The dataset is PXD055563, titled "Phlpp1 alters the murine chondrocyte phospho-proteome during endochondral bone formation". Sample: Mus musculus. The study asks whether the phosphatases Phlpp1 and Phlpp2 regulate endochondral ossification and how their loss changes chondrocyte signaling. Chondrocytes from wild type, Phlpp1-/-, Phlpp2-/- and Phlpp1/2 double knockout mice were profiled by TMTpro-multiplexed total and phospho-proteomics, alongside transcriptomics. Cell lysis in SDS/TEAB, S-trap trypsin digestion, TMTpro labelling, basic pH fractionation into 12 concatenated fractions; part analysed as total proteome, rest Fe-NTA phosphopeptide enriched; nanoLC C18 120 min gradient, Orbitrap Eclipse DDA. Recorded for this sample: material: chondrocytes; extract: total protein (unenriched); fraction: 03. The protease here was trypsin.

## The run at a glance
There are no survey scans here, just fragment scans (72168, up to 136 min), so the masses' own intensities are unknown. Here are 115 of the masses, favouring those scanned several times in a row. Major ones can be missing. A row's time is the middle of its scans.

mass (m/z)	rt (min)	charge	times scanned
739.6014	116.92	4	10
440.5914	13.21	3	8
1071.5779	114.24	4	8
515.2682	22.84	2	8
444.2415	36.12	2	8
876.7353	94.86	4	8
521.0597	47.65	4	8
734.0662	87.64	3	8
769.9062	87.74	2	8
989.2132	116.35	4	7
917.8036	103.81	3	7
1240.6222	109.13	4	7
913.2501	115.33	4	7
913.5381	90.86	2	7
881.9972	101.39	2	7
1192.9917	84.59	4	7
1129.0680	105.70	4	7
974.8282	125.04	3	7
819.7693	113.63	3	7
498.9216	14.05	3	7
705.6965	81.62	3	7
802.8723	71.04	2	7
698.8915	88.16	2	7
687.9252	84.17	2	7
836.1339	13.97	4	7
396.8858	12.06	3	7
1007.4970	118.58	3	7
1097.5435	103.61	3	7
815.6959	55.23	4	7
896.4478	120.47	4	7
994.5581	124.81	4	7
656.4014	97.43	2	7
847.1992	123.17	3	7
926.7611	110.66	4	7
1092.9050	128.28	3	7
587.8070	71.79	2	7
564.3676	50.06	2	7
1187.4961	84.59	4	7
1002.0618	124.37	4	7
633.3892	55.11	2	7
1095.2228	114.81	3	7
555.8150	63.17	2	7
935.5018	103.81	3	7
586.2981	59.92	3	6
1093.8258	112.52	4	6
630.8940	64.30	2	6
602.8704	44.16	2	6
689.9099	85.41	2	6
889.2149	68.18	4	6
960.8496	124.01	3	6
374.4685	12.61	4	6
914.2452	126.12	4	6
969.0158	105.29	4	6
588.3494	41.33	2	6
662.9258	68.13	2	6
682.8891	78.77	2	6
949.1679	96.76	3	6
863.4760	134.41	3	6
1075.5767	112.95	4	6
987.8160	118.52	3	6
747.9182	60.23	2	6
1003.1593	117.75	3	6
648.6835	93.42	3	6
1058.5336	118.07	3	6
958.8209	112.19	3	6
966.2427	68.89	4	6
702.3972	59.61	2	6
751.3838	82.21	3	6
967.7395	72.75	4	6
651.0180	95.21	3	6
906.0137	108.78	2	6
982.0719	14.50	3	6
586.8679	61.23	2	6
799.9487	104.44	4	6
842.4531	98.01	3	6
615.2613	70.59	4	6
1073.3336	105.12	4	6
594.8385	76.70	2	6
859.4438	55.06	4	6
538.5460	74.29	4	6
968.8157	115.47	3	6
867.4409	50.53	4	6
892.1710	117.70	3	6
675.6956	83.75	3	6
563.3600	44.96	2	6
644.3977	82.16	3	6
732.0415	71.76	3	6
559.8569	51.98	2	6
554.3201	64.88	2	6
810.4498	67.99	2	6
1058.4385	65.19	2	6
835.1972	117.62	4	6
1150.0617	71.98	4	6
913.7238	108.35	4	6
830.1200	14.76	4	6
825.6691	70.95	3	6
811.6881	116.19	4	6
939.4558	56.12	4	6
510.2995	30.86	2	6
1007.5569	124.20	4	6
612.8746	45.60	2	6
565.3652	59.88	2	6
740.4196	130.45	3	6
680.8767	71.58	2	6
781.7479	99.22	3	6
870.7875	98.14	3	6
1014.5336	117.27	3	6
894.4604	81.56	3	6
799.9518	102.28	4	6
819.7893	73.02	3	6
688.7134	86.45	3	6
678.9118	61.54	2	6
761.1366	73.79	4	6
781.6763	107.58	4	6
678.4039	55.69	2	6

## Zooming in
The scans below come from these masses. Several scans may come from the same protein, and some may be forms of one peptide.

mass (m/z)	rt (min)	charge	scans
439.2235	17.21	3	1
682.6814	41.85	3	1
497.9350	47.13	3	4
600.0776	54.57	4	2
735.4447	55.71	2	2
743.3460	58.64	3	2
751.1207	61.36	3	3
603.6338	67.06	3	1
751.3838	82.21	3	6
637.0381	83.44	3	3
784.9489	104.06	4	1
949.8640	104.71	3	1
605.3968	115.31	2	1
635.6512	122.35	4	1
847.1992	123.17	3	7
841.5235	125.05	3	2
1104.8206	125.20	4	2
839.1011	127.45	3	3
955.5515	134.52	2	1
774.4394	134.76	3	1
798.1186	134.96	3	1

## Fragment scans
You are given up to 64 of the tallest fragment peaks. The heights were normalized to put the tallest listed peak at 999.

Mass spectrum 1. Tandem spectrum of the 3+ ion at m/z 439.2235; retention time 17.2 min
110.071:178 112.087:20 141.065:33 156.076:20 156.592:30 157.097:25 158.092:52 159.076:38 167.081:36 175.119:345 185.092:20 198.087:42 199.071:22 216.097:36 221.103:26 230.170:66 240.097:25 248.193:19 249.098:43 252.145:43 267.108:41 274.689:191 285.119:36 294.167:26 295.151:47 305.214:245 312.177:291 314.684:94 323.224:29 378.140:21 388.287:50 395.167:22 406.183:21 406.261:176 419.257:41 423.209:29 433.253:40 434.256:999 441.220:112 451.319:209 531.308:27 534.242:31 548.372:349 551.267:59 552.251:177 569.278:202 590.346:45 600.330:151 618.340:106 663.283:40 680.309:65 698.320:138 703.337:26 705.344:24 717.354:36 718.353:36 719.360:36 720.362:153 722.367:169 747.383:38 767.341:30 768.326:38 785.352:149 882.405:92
ID: (+304.21)-EPSEQEHR - 0.99
From: Smad nuclear-interacting protein 1 (Snip1, Q8BIZ6)
Explained peaks:
  110.071 imm(H)
  112.087 imm(R-17)
  156.592 y2^2
  157.097 internal PS-28
  158.092 y1-17
  167.081 internal PS-18
  175.119 y1
  185.092 internal PS
  249.098 internal EH-18
  267.108 internal EH
  294.167 y2-18
  295.151 y2-17
  305.214 tag ion
  312.177 y2
  395.167 internal QEH
  406.261 a1
  423.209 y3-18
  434.256 b1
  441.220 y3
  531.308 b2
  551.267 y4-18
  552.251 y4-17
  569.278 y4
  590.346 a3
  600.330 b3-18
  618.340 b3
  680.309 y5-18
  698.320 y5
  747.383 b4
  767.341 y6-18
  768.326 y6-17
  785.352 y6
  882.405 y7

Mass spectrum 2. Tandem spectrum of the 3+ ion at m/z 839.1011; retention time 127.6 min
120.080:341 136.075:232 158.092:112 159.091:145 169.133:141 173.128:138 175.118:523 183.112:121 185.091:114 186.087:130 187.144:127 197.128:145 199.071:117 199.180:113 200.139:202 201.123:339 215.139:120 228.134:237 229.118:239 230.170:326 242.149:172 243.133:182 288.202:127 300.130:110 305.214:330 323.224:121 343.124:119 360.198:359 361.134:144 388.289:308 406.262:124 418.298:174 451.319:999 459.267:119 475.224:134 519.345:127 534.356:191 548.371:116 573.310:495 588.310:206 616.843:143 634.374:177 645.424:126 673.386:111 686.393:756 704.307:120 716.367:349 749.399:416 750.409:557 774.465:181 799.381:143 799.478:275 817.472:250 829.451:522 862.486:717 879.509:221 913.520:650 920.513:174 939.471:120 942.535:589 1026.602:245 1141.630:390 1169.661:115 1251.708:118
ID: TSGDTLELVEESLDLNLLNNAVR - 0.90
From: Nuclear pore complex protein Nup160 (Nup160, Q9Z0W3)
Explained peaks:
  158.092 y1-17
  175.118 y1
  300.130 internal NNA
  343.124 b4-18
  361.134 b4
  459.267 y4
  573.310 y5
  686.393 y6
  704.307 b7
  799.381 b8-18
  799.478 y7
  913.520 y8
  1026.602 y9
  1141.630 y10

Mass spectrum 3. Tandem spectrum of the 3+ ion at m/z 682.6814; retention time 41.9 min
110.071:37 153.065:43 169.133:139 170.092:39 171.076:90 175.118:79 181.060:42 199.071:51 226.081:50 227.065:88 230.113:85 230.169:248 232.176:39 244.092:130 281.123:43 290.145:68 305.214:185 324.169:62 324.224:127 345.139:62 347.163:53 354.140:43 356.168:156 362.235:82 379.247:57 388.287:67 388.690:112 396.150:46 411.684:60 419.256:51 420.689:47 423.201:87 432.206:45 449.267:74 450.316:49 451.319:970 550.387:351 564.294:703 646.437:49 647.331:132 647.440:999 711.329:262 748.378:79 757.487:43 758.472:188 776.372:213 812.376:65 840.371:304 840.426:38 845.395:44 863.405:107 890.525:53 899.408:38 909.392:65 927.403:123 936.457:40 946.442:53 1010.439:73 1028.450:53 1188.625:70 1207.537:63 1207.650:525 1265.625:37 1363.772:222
ID: (+304.21)-GSDM(+15.99)ESTQDQPVK(+304.21) - 0.99
From: Glycylpeptide N-tetradecanoyltransferase 1 (Nmt1, O70310)
Explained peaks:
  230.113 internal TQ
  244.092 internal QD
  305.214 tag ion
  324.224 y3^2
  345.139 internal TQD
  362.235 b1
  449.267 b2
  451.319 y1
  550.387 y2
  564.294 b3
  647.331 b4-64
  647.440 y3
  711.329 b4
  757.487 y4-18
  758.472 y4-17
  776.372 b5-64
  812.376 a5
  840.371 b5
  863.405 b6-64
  890.525 y5
  899.408 a6
  909.392 b6-18
  927.403 b6
  1010.439 b7-18
  1028.450 b7
  1207.537 b9-64

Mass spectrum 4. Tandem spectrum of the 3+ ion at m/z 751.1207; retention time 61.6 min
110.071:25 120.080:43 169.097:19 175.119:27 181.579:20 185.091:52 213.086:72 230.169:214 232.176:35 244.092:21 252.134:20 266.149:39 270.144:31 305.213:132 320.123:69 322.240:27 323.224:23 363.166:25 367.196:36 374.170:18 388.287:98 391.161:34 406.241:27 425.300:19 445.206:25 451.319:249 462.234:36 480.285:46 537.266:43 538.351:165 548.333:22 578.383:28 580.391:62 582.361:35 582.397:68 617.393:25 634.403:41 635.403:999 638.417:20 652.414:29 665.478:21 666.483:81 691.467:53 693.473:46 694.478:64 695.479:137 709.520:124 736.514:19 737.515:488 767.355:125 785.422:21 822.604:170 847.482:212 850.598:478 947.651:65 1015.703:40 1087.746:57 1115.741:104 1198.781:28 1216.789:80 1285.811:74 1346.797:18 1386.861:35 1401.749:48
ID: (+304.21)-K(+304.21)LPPATSTPDPSK(+304.21) - 0.99
From: SH3 domain-containing kinase-binding protein 1 (Sh3kbp1, Q8R550)
Explained peaks:
  169.097 internal PA
  185.091 internal PS
  213.086 internal PD
  252.134 internal PAT-18
  266.149 internal PPA
  270.144 internal PAT
  305.213 tag ion
  367.196 internal PPAT
  451.319 y1
  538.351 y2
  617.393 y3-18
  635.403 y3
  652.414 b7^2
  709.520 a1
  737.515 b1
  822.604 a2
  847.482 y5
  850.598 b2
  947.651 b3
  1087.746 a5
  1115.741 b5
  1198.781 b6-18
  1216.789 b6
  1285.811 b7-18
  1386.861 b8-18
  1401.749 y11

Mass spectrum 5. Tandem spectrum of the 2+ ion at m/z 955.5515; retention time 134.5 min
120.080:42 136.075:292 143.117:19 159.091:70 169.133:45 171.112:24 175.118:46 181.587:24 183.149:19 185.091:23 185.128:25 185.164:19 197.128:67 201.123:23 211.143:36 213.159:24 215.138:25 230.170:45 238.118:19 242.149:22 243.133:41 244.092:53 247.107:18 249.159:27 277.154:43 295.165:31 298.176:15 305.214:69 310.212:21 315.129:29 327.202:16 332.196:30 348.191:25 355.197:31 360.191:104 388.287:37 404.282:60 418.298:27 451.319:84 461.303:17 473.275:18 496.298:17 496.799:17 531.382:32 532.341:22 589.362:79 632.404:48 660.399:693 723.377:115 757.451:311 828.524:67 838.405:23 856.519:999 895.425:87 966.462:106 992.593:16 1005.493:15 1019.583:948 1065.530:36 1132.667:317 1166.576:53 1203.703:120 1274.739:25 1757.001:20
ID: (+304.21)-VGAGAPVYLAAVLEYL - 0.99
From: Histone H2A type 1-B (H2ac4, C0HKE1) (or a close relative)
Explained peaks:
  136.075 imm(Y)
  143.117 internal AV-28
  169.133 internal PV-28
  171.112 internal AV
  185.128 internal LA
  185.164 internal VL-28
  197.128 internal PV
  213.159 internal VL
  215.138 internal LE-28
  242.149 internal AAV
  243.133 internal LE
  277.154 y2-18
  295.165 y2
  305.214 tag ion
  348.191 internal YLA
  360.191 internal PVY
  404.282 b1
  461.303 b2
  473.275 internal PVYL
  532.341 b3
  589.362 b4
  632.404 a5
  660.399 b5
  757.451 b6
  828.524 a7
  856.519 b7
  1019.583 b8
  1132.667 b9
  1203.703 b10
  1274.739 b11

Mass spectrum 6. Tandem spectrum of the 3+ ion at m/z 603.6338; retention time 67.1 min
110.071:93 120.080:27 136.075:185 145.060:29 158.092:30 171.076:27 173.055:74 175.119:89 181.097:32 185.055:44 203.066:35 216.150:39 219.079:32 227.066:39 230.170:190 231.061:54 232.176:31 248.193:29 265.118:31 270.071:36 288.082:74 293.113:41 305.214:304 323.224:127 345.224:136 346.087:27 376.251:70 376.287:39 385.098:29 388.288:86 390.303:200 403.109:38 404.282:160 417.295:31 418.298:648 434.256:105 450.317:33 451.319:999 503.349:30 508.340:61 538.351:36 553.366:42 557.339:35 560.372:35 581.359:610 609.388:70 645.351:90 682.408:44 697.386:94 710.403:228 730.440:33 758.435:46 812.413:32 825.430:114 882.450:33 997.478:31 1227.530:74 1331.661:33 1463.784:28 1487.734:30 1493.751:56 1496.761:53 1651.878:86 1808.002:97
ID: (+304.21)-IYEDGDDDMK(+304.21) - 0.99
From: Calcyclin-binding protein (Cacybp, Q9CXW3)
Explained peaks:
  136.075 imm(Y)
  145.060 internal DG-28
  173.055 internal DG
  203.066 internal DD-28
  231.061 internal DD
  265.118 internal YE-28
  288.082 internal DGD
  293.113 internal YE
  305.214 tag ion
  346.087 internal DDD
  390.303 a1
  403.109 internal DGDD
  418.298 b1
  451.319 y1
  553.366 a2
  581.359 b2
  682.408 a3
  697.386 y3
  710.403 b3
  812.413 y4
  825.430 b4
  882.450 b5
  997.478 b6
  1227.530 b8

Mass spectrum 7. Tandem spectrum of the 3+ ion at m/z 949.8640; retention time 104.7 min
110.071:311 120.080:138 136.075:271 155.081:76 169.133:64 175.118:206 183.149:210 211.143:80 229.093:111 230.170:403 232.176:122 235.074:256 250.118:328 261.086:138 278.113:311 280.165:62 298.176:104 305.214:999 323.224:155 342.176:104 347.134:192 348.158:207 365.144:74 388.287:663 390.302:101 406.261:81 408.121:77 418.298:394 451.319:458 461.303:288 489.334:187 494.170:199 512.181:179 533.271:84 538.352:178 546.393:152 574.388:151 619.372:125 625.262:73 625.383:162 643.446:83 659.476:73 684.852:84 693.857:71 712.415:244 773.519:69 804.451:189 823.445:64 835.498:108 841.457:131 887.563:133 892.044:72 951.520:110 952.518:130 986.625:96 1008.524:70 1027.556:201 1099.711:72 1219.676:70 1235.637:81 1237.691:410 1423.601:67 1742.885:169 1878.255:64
ID: NYSM(+15.99)IVNNLLK(+304.21)PISVESSSK(+304.21) - 0.99
From: Calcyclin-binding protein (Cacybp, Q9CXW3)
Explained peaks:
  136.075 imm(Y)
  250.118 a2
  261.086 b2-17
  278.113 b2
  280.165 internal PIS-18
  298.176 internal PIS
  305.214 tag ion
  342.176 internal NNL
  347.134 b3-18
  348.158 internal SM(+15.99)I
  365.144 b3
  451.319 y1
  494.170 b4-18
  512.181 b4
  538.352 y2
  625.262 b5
  625.383 y3
  643.446 internal LK(+304.21)P
  659.476 internal LLK(+304.21)
  712.415 y4
  773.519 internal NLLK(+304.21)
  823.445 y5-18
  835.498 y10^2
  841.457 y5
  892.044 y11^2
  1027.556 y7
  1219.676 y9-18
  1237.691 y9

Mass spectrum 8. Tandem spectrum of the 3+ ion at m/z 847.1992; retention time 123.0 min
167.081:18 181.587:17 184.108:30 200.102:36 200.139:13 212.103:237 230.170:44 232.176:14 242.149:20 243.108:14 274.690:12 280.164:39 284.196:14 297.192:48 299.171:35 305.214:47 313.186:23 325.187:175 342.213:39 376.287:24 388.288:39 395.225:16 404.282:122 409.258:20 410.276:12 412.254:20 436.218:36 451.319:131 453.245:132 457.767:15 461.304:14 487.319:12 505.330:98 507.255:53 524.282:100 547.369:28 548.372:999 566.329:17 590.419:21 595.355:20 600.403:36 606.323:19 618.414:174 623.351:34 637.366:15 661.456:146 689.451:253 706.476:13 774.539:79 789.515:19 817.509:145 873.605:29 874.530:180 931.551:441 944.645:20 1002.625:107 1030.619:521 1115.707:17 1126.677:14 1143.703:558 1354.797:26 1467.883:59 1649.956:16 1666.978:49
ID: (+304.21)-VTIAQGGVLPNIQAVLLPK(+304.21) - 0.99
From: Histone H2A type 1-B (H2ac4, C0HKE1) (or a close relative)
Explained peaks:
  184.108 internal PN-28
  200.102 internal AQ
  212.103 internal PN
  242.149 internal IQ
  243.108 internal QGG
  274.690 y2^2
  284.196 internal AVL
  299.171 internal QAV
  305.214 tag ion
  313.186 internal IAQ
  325.187 internal LPN
  376.287 a1
  404.282 b1
  412.254 internal IQAV
  451.319 y1
  453.245 internal PNIQ
  487.319 b2-18
  505.330 b2
  524.282 internal PNIQA
  548.372 y2
  590.419 a3
  600.403 b3-18
  618.414 b3
  623.351 internal PNIQAV
  661.456 y3
  689.451 b4
  774.539 y4
  789.515 a5
  817.509 b5
  873.605 y5
  874.530 b6
  931.551 b7
  944.645 y6
  1002.625 a8
  1030.619 b8
  1115.707 a9
  1126.677 b9-17
  1143.703 b9
  1354.797 b11
  1467.883 b12
  1649.956 b14-17
  1666.978 b14

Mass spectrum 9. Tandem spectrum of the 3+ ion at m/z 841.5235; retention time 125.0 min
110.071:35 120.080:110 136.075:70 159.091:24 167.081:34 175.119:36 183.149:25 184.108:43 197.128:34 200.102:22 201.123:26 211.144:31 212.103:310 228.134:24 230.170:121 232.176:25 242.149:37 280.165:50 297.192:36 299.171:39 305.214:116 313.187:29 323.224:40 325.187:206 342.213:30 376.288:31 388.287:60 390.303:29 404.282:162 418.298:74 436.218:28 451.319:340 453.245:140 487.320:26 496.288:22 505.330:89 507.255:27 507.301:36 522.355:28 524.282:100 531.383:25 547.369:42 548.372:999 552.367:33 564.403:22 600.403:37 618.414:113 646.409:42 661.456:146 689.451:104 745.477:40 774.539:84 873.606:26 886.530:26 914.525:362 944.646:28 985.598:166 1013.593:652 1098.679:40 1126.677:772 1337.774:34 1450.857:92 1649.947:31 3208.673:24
Compared with scan 8, this peptide measures about 17.03 Da lighter. Shared peaks include that scan's b3, b4, y1, y2, y3, y4, y5 and y6. Moved by the same mass: that scan's b7 to 914.525, b8 to 1013.593, b9 to 1126.677, b11 to 1337.774, b12 to 1450.857.
ID: (+304.21)-VTIAQ(-17.03)GGVLPNIQAVLLPK(+304.21) - 0.70
From: Histone H2A type 1-B (H2ac4, C0HKE1) (or a close relative), if the peptide is right
Explained peaks:
  183.149 internal LP-28
  184.108 internal PN-28
  200.102 internal QA
  211.144 internal LP
  212.103 internal PN
  228.134 internal NI
  242.149 internal IQ
  299.171 internal QAV
  305.214 tag ion
  313.187 internal IQA
  325.187 internal LPN
  376.288 a1
  404.282 b1
  451.319 y1
  453.245 internal PNIQ
  487.320 b2-18
  505.330 b2
  524.282 internal PNIQA
  548.372 y2
  600.403 b3-18
  618.414 b3
  661.456 y3
  689.451 b4
  774.539 y4
  873.606 y5
  886.530 a7
  914.525 b7
  944.646 y6
  985.598 a8
  1013.593 b8
  1098.679 a9
  1126.677 b9
  1337.774 b11
  1450.857 b12
  1649.947 b14

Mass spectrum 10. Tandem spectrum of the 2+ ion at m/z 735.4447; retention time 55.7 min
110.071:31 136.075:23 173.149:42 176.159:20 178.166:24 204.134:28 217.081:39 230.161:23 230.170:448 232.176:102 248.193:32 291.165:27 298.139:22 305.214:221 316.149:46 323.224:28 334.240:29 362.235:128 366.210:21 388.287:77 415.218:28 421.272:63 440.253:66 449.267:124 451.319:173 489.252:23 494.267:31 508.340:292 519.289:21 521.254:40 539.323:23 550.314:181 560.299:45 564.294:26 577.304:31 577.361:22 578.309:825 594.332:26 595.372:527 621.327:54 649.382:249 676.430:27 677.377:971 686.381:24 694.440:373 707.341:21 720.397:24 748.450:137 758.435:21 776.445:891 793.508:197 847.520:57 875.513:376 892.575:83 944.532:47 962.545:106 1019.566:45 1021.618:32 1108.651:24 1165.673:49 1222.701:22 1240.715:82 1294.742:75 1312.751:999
ID: (+304.21)-GSIDAITGK(+304.21) - 0.45
From: Plexin-D1 (Plxnd1, Q3UH93), if the peptide is right
Explained peaks:
  298.139 internal SID-18
  305.214 tag ion
  316.149 internal SID
  334.240 a1
  362.235 b1
  421.272 a2
  449.267 b2
  451.319 y1
  508.340 y2
  649.382 a4
  677.377 b4
  793.508 y5
  944.532 b7-18
  962.545 b7
  1019.566 b8
  1021.618 y7
  1108.651 y8

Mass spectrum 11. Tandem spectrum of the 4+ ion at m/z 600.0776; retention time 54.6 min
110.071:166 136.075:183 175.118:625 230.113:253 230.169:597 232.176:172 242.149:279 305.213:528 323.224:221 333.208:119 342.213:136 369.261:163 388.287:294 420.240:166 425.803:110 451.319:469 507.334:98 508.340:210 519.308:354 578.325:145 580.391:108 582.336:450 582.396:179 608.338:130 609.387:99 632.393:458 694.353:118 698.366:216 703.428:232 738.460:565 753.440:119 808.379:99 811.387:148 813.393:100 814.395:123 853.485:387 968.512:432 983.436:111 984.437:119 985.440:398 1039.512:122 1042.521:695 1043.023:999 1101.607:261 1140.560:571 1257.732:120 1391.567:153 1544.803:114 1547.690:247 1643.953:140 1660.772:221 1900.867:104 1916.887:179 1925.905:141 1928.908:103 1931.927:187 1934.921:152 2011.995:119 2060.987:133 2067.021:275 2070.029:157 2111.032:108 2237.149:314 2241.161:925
ID: (+304.21)-K(+304.21)IYEDGDDDMK(+304.21)R - 0.99
From: Calcyclin-binding protein (Cacybp, Q9CXW3)
Explained peaks:
  136.075 imm(Y)
  175.118 y1
  305.213 tag ion
  369.261 b1^2
  425.803 b2^2
  507.334 b3^2
  738.460 y3
  853.485 y4
  968.512 y5
  1140.560 y7
  1257.732 b5
  1544.803 b8
  1547.690 y10
  1660.772 y11

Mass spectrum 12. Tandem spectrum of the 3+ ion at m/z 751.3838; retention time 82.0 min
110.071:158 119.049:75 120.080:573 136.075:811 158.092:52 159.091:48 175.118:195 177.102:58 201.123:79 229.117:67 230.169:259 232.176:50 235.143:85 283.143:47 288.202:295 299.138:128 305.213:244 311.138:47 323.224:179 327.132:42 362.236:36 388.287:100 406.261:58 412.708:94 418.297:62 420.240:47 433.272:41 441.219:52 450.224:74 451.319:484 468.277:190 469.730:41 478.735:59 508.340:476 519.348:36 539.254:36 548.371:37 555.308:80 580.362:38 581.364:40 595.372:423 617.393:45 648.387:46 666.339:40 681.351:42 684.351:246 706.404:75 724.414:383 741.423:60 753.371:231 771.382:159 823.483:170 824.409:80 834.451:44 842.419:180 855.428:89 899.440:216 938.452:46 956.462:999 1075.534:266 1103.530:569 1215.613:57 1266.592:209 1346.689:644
ID: (+304.21)-YSESAGGFYYVESGK(+304.21) - 0.99
From: Nuclear pore complex protein Nup160 (Nup160, Q9Z0W3)
Explained peaks:
  120.080 imm(F)
  136.075 imm(Y)
  201.123 internal VE-28
  229.117 internal VE
  283.143 internal FY-28
  299.138 internal YY-28
  305.213 tag ion
  311.138 internal FY
  327.132 internal YY
  451.319 y1
  468.277 b1
  508.340 y2
  555.308 b2
  595.372 y3
  666.339 b3-18
  684.351 b3
  706.404 y4-18
  724.414 y4
  753.371 b4-18
  771.382 b4
  823.483 y5
  824.409 b5-18
  842.419 b5
  899.440 b6
  938.452 b7-18
  956.462 b7
  1075.534 a8
  1103.530 b8
  1266.592 b9

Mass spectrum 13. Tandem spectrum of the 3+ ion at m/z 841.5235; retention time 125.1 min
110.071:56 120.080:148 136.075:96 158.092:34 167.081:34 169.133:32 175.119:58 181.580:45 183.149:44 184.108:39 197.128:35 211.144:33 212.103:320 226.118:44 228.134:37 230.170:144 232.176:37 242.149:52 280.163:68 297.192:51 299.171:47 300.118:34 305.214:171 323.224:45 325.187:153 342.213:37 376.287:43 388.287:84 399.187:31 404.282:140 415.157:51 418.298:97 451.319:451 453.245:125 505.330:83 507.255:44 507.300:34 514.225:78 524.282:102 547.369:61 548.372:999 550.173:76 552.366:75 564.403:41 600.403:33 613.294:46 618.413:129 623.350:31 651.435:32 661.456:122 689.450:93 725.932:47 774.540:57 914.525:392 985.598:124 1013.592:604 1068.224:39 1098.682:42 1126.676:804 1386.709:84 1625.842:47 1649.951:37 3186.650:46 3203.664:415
Against scan 8, the neutral mass is about 17.03 Da lighter. Recurring here: scan 8's b1, b2, b3, b4, y1, y2, y3 and y4. Shifted by that mass: that scan's b7 to 914.525, b8 to 1013.592, b9 to 1126.676, b14 to 1649.951.
ID: (+304.21)-VTIAQ(-17.03)GGVLPNIQAVLLPK(+304.21) - 0.70
From: Histone H2A type 1-B (H2ac4, C0HKE1) (or a close relative), if the peptide is right
Explained peaks:
  183.149 internal LP-28
  184.108 internal PN-28
  211.144 internal LP
  212.103 internal PN
  228.134 internal NI
  242.149 internal IQ
  299.171 internal QAV
  305.214 tag ion
  325.187 internal LPN
  376.287 a1
  404.282 b1
  451.319 y1
  453.245 internal PNIQ
  505.330 b2
  524.282 internal PNIQA
  548.372 y2
  600.403 b3-18
  618.413 b3
  623.350 internal PNIQAV
  661.456 y3
  689.450 b4
  774.540 y4
  914.525 b7
  985.598 a8
  1013.592 b8
  1098.682 a9
  1126.676 b9
  1649.951 b14

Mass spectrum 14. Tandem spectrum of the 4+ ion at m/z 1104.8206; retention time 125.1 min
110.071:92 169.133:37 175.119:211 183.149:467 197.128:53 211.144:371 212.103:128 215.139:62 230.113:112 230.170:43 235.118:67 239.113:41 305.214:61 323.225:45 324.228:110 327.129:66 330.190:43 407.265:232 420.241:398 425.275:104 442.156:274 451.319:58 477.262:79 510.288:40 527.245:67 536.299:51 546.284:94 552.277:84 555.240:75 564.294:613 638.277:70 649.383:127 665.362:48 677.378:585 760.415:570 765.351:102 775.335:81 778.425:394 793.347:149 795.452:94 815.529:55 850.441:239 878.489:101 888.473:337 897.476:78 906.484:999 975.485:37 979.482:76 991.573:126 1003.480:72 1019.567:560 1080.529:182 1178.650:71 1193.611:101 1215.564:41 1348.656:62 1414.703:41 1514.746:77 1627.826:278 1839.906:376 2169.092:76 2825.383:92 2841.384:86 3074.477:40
ID: (+304.21)-N(+0.98)GSITQIPILTMPNDDITHPIPDLTGYITEGQIYVDR - 0.99
From: V-type proton ATPase subunit B, brain isoform (Atp6v1b2, P62814)
Explained peaks:
  110.071 imm(H)
  175.119 y1
  183.149 internal IP-28
  197.128 internal IT-18
  211.144 internal IP
  212.103 internal PN
  215.139 internal IT
  230.113 internal TQ
  235.118 internal HP
  239.113 internal TH
  305.214 tag ion
  324.228 internal IPI
  327.129 internal PND
  420.241 b1
  425.275 internal PILT
  442.156 internal PNDD
  477.262 b2
  536.299 a3
  546.284 b3-18
  552.277 y4
  555.240 internal PNDDI
  564.294 b3
  649.383 a4
  665.362 y5
  677.378 b4
  760.415 b5-18
  778.425 b5
  850.441 y7
  878.489 a6
  888.473 b6-18
  906.484 b6
  979.482 y8
  991.573 a7
  1019.567 b7
  1080.529 y9
  1193.611 y10
  1514.746 y13
  1627.826 y14
  1839.906 y16
  2169.092 y19-18
  3074.477 y27

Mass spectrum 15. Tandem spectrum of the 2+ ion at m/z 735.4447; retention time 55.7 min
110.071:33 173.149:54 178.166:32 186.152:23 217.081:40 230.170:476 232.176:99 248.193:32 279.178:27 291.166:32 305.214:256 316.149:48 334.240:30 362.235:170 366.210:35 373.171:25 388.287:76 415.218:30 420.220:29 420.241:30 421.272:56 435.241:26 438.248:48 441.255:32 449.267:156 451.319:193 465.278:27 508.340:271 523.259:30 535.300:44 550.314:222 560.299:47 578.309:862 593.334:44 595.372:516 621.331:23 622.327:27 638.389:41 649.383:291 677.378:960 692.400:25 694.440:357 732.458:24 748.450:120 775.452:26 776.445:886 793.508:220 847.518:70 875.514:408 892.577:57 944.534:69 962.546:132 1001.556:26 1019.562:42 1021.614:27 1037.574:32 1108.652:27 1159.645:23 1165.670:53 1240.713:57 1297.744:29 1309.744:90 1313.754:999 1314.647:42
ID: (+304.21)-GSIDAITGK(+304.21) - 0.45
From: Plexin-D1 (Plxnd1, Q3UH93), if the peptide is right
Explained peaks:
  305.214 tag ion
  316.149 internal SID
  334.240 a1
  362.235 b1
  421.272 a2
  449.267 b2
  451.319 y1
  508.340 y2
  649.383 a4
  677.378 b4
  793.508 y5
  944.534 b7-18
  962.546 b7
  1001.556 b8-18
  1019.562 b8
  1021.614 y7
  1108.652 y8

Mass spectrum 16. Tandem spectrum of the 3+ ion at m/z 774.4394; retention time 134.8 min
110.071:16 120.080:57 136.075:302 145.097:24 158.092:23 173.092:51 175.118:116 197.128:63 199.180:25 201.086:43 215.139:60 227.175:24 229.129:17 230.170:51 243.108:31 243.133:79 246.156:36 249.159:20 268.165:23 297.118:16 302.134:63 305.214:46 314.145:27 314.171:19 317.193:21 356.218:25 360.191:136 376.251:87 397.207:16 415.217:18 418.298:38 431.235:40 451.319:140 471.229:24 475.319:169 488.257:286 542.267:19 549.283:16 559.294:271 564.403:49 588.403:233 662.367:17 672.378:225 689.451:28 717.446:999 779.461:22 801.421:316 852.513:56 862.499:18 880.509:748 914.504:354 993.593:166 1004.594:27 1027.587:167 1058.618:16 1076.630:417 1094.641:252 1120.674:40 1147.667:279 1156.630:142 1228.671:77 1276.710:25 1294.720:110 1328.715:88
ID: (+304.21)-AVLEYLTAEILELAGNAAR - 0.99
From: Histone H2A type 1-B (H2ac4, C0HKE1) (or a close relative)
Explained peaks:
  136.075 imm(Y)
  145.097 internal TA-28
  158.092 y1-17
  173.092 internal TA
  175.118 y1
  197.128 internal LT-18
  199.180 internal IL-28
  201.086 internal AE
  215.139 internal LT
  227.175 internal IL
  229.129 y2-17
  243.108 internal AGN
  243.133 internal LE
  246.156 y2
  302.134 internal TAE
  305.214 tag ion
  314.145 internal AGNA
  314.171 internal AEI
  317.193 y3
  356.218 internal EIL
  376.251 b1
  415.217 internal LTAE
  431.235 y4
  471.229 y5-17
  475.319 b2
  488.257 y5
  542.267 y6-17
  559.294 y6
  588.403 b3
  672.378 y7
  689.451 a4
  717.446 b4
  801.421 y8
  852.513 a5
  862.499 b5-18
  880.509 b5
  914.504 y9
  993.593 b6
  1027.587 y10
  1076.630 b7-18
  1094.641 b7
  1147.667 b8-18
  1156.630 y11
  1276.710 b9-18
  1294.720 b9
  1328.715 y13

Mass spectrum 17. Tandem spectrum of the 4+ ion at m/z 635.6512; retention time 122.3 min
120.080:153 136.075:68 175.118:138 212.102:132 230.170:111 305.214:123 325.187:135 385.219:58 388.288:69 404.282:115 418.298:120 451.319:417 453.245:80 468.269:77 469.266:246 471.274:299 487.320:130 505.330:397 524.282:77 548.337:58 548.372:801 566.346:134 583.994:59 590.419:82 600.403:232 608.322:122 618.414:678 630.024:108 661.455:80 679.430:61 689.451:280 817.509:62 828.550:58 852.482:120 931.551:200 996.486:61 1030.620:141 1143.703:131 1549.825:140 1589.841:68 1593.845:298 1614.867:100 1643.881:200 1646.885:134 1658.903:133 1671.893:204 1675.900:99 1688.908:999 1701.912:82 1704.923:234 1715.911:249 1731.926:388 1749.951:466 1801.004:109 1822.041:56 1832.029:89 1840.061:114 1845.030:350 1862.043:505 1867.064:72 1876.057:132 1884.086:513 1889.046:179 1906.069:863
Same neutral mass as scan 8, at another charge. The peaks in common include scan 8's b4, b5, b7, b8, b9, y1, y2 and y3.
ID: (+304.21)-VTIAQGGVLPNIQAVLLPK(+304.21) - 0.99
From: Histone H2A type 1-B (H2ac4, C0HKE1) (or a close relative)
Explained peaks:
  305.214 tag ion
  325.187 internal LPN
  404.282 b1
  451.319 y1
  453.245 internal PNIQ
  487.320 b2-18
  505.330 b2
  524.282 internal PNIQA
  548.372 y2
  590.419 a3
  600.403 b3-18
  618.414 b3
  661.455 y3
  689.451 b4
  817.509 b5
  931.551 b7
  1030.620 b8
  1143.703 b9

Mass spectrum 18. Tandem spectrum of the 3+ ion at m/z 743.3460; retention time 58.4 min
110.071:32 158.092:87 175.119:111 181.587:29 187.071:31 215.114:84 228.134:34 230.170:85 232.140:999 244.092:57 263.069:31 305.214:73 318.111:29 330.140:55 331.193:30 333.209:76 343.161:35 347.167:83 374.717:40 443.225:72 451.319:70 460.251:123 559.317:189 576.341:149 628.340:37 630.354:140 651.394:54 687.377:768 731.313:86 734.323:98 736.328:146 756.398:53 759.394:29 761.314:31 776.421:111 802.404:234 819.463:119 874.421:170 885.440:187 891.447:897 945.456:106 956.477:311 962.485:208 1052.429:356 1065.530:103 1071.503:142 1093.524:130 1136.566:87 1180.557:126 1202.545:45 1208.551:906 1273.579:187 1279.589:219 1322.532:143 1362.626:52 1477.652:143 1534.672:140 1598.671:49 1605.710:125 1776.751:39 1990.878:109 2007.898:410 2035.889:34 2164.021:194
ID: (+304.21)-RDAEDAMDAM(+15.99)DGAVLDGR - 0.99
From: Serine/arginine-rich splicing factor 2 (Srsf2, Q62093)
Explained peaks:
  158.092 y1-17
  175.119 y1
  187.071 internal DA
  215.114 y2-17
  228.134 internal GAV
  232.140 y2
  244.092 internal DGA
  263.069 internal M(+15.99)D
  305.214 tag ion
  318.111 internal DAM
  330.140 y3-17
  343.161 internal DGAV
  347.167 y3
  443.225 y4-17
  460.251 y4
  559.317 y5
  576.341 b2
  630.354 y6
  687.377 y7
  759.394 b4-17
  776.421 b4
  802.404 y8
  874.421 b5-17
  885.440 y9-64
  891.447 b5
  945.456 b6-17
  956.477 y10-64
  962.485 b6
  1065.530 a7
  1071.503 y11-64
  1093.524 b7
  1180.557 a8
  1202.545 y12-64
  1208.551 b8
  1273.579 y13-64
  1279.589 b9
  1362.626 b10-64
  1477.652 b11-64
  1534.672 b12-64
  1598.671 b12
  1605.710 b13-64
  2035.889 b17-18

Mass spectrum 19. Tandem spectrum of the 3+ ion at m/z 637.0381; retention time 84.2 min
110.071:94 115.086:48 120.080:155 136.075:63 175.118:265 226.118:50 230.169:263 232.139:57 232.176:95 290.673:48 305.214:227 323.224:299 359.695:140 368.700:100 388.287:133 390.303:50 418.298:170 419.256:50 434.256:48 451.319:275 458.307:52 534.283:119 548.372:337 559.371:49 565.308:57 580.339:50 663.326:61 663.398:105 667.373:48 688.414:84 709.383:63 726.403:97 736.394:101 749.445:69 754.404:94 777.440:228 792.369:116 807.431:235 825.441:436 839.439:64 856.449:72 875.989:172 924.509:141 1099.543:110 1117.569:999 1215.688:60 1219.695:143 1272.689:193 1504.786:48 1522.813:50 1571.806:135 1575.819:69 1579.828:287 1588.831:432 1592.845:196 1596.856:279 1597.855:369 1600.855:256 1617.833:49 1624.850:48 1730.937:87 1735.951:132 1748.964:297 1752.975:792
ID: (+304.21)-NDEELNK(+304.21)LLGR - 0.90
From: Histone H2A type 1-B (H2ac4, C0HKE1) (or a close relative)
Explained peaks:
  175.118 y1
  232.139 y2
  305.214 tag ion
  419.256 b1
  458.307 y4
  534.283 b2
  559.371 y7^2
  663.326 b3
  688.414 y9^2
  726.403 b7^2
  792.369 b4

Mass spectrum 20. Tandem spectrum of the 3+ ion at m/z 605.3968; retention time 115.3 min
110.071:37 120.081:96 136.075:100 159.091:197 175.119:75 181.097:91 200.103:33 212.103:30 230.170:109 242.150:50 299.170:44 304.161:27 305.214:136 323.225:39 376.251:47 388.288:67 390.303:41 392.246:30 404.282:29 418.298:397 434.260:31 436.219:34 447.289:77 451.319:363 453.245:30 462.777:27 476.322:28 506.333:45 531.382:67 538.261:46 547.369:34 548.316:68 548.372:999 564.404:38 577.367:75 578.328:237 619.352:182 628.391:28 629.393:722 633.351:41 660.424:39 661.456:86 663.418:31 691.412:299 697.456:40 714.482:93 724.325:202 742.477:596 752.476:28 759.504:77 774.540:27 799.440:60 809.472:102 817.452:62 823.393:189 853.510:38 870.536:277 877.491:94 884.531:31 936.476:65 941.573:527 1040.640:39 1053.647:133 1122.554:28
Compared with scan 17, the neutral mass is about 725.41 Da lighter. The peaks in common include scan 17's y1, y2 and y3. Moved by the same mass: scan 17's b9 to 418.298 (b1 here).
ID: (+304.21)-LPNIQAVLLPK(+304.21) - 0.99
From: Histone H2A type 1-B (H2ac4, C0HKE1) (or a close relative)
Explained peaks:
  200.103 internal QA
  212.103 internal PN
  242.150 internal IQ
  299.170 internal QAV
  305.214 tag ion
  390.303 a1
  418.298 b1
  451.319 y1
  453.245 internal PNIQ
  548.372 y2
  629.393 b3
  661.456 y3
  714.482 a4
  742.477 b4
  774.540 y4
  853.510 b5-17
  870.536 b5
  941.573 b6
  1040.640 b7

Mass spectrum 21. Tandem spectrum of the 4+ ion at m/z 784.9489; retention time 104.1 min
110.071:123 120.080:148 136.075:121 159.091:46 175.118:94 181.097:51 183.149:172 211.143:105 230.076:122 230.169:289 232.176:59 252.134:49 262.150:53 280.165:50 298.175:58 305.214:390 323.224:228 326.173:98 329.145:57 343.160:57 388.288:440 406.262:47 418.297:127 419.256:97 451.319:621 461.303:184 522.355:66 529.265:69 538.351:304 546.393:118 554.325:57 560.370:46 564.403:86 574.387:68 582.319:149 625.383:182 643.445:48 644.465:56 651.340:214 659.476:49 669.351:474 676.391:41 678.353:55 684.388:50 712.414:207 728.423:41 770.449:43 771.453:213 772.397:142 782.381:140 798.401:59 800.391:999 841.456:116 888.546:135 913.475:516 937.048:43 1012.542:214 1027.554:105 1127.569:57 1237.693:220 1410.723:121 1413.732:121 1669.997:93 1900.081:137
Against scan 7, the neutral mass is about 289.20 Da heavier. The peaks in common include that scan's y1, y2, y3, y4, y5, y7 and y9.
ID: (+304.21)-NYSMIVN(+0.98)NLLK(+304.21)PISVESSSK(+304.21) - 0.90 / (+304.21)-NYSMIVNN(+0.98)LLK(+304.21)PISVESSSK(+304.21) - 0.10
Positional isomers that this scan does not fully resolve.
From: Calcyclin-binding protein (Cacybp, Q9CXW3)
Explained peaks under the best match:
  136.075 imm(Y)
  183.149 internal PI-28
  211.143 internal PI
  230.076 internal N(+0.98)N
  280.165 internal PIS-18
  298.175 internal PIS
  305.214 tag ion
  329.145 internal VN(+0.98)N
  343.160 internal N(+0.98)NL
  419.256 b1
  451.319 y1
  538.351 y2
  546.393 internal LK(+304.21)
  554.325 a2
  582.319 b2
  625.383 y3
  643.445 internal LK(+304.21)P
  651.340 b3-18
  659.476 internal LLK(+304.21)
  669.351 b3
  712.414 y4
  772.397 a4
  782.381 b4-18
  800.391 b4
  841.456 y5
  913.475 b5
  1012.542 b6
  1027.554 y7
  1127.569 b7
  1237.693 y9
  1669.997 y10
  1900.081 b11

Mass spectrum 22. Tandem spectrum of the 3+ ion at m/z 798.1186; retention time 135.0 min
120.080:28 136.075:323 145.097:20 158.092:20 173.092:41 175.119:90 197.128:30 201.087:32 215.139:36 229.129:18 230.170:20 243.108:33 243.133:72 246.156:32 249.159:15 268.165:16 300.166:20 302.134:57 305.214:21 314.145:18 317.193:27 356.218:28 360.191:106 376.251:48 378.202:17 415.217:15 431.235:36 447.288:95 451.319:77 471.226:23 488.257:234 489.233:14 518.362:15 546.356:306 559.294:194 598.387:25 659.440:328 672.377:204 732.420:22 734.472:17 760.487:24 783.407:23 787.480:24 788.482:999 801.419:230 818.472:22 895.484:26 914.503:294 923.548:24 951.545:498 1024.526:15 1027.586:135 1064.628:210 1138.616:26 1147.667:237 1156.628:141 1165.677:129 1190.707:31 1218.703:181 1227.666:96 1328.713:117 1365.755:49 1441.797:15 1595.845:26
Compared with scan 16, the neutral mass is about 71.04 Da heavier. The peaks in common include that scan's y5, y6, y7, y8, y9, y10, y11 and y13. Shifted by that mass: that scan's b2 to 546.356 (b3 here), b3 to 659.440 (b4 here), b4 to 788.482 (b5 here), b5 to 951.545 (b6 here), b6 to 1064.628 (b7 here).
ID: (+304.21)-AAVLEYLTAEILELAGNAAR - 0.99
From: Histone H2A type 1-B (H2ac4, C0HKE1) (or a close relative)
Explained peaks:
  136.075 imm(Y)
  145.097 internal TA-28
  158.092 y1-17
  173.092 internal TA
  175.119 y1
  197.128 internal LT-18
  201.087 internal AE
  215.139 internal LT
  229.129 y2-17
  243.108 internal AGN
  243.133 internal LE
  246.156 y2
  300.166 y3-17
  302.134 internal TAE
  305.214 tag ion
  314.145 internal AGNA
  317.193 y3
  356.218 internal EIL
  360.191 internal YLT-18
  376.251 b1
  378.202 internal YLT
  415.217 internal LTAE
  431.235 y4
  447.288 b2
  471.226 y5-17
  488.257 y5
  518.362 a3
  546.356 b3
  559.294 y6
  659.440 b4
  672.377 y7
  760.487 a5
  783.407 y8-18
  788.482 b5
  801.419 y8
  914.503 y9
  923.548 a6
  951.545 b6
  1027.586 y10
  1064.628 b7
  1138.616 y11-18
  1147.667 b8-18
  1156.628 y11
  1165.677 b8
  1218.703 b9-18
  1227.666 y12
  1328.713 y13
  1365.755 b10
  1441.797 y14

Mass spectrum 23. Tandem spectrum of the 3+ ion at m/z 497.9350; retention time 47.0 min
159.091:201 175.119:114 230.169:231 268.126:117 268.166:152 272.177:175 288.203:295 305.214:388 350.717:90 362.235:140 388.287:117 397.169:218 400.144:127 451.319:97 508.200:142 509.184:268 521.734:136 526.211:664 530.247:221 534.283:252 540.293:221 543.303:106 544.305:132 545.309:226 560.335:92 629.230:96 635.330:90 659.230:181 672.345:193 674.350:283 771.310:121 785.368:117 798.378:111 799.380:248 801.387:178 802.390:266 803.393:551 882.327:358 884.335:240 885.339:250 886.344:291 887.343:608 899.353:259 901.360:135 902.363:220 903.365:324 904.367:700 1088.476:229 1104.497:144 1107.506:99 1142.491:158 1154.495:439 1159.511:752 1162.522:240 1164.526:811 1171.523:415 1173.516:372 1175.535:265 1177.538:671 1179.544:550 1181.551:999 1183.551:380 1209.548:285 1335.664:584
ID: none found

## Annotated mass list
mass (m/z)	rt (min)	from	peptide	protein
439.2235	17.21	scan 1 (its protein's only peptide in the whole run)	(+304.21)-EPSEQEHR	Snip1 (rests on one peptide)
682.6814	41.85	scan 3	(+304.21)-GSDM(+15.99)ESTQDQPVK(+304.21)	Nmt1
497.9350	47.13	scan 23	no label	-
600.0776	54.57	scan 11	(+304.21)-K(+304.21)IYEDGDDDMK(+304.21)R	Cacybp
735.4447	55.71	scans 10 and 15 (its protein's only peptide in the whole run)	(+304.21)-GSIDAITGK(+304.21) (only a guess)	Plxnd1, if the peptide is right (rests on one peptide)
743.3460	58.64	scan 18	(+304.21)-RDAEDAMDAM(+15.99)DGAVLDGR	Srsf2
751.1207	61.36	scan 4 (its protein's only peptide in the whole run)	(+304.21)-K(+304.21)LPPATSTPDPSK(+304.21)	Sh3kbp1 (rests on one peptide)
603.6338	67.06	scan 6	(+304.21)-IYEDGDDDMK(+304.21)	Cacybp
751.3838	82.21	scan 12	(+304.21)-YSESAGGFYYVESGK(+304.21)	Nup160
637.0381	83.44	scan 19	(+304.21)-NDEELNK(+304.21)LLGR	H2ac4 (or a close relative)
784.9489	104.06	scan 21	(+304.21)-NYSMIVN(+0.98)NLLK(+304.21)PISVESSSK(+304.21) (site uncertain)	Cacybp
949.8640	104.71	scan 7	NYSM(+15.99)IVNNLLK(+304.21)PISVESSSK(+304.21)	Cacybp
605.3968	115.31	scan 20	(+304.21)-LPNIQAVLLPK(+304.21)	H2ac4 (or a close relative)
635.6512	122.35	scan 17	(+304.21)-VTIAQGGVLPNIQAVLLPK(+304.21)	H2ac4 (or a close relative)
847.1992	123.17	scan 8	(+304.21)-VTIAQGGVLPNIQAVLLPK(+304.21)	H2ac4 (or a close relative)
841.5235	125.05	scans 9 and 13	(+304.21)-VTIAQ(-17.03)GGVLPNIQAVLLPK(+304.21) (uncertain)	H2ac4 (or a close relative), if the peptide is right
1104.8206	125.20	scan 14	(+304.21)-N(+0.98)GSITQIPILTMPNDDITHPIPDLTGYITEGQIYVDR	Atp6v1b2
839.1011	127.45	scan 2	TSGDTLELVEESLDLNLLNNAVR	Nup160
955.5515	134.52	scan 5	(+304.21)-VGAGAPVYLAAVLEYL	H2ac4 (or a close relative)
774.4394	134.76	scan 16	(+304.21)-AVLEYLTAEILELAGNAAR	H2ac4 (or a close relative)
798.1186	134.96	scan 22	(+304.21)-AAVLEYLTAEILELAGNAAR	H2ac4 (or a close relative)

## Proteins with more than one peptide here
- Scans 2 and 12: 2 peptides of Nuclear pore complex protein Nup160 (Nup160, Q9Z0W3). These scans cover residues 45-59 and 73-95 of its 1402 residues.
- Scans 5, 8, 16, 17, 19, 20 and 22: 6 peptides of Histone H2A type 1-B (H2ac4, C0HKE1). These scans cover residues 44-72 and 90-119 of its 130 residues. Each could also come from a close relative. Scans 9 and 13 may belong here too.
- Scans 6, 7, 11 and 21: 3 peptides of Calcyclin-binding protein (Cacybp, Q9CXW3). These scans cover residues 125-144 and 198-209 of its 229 residues.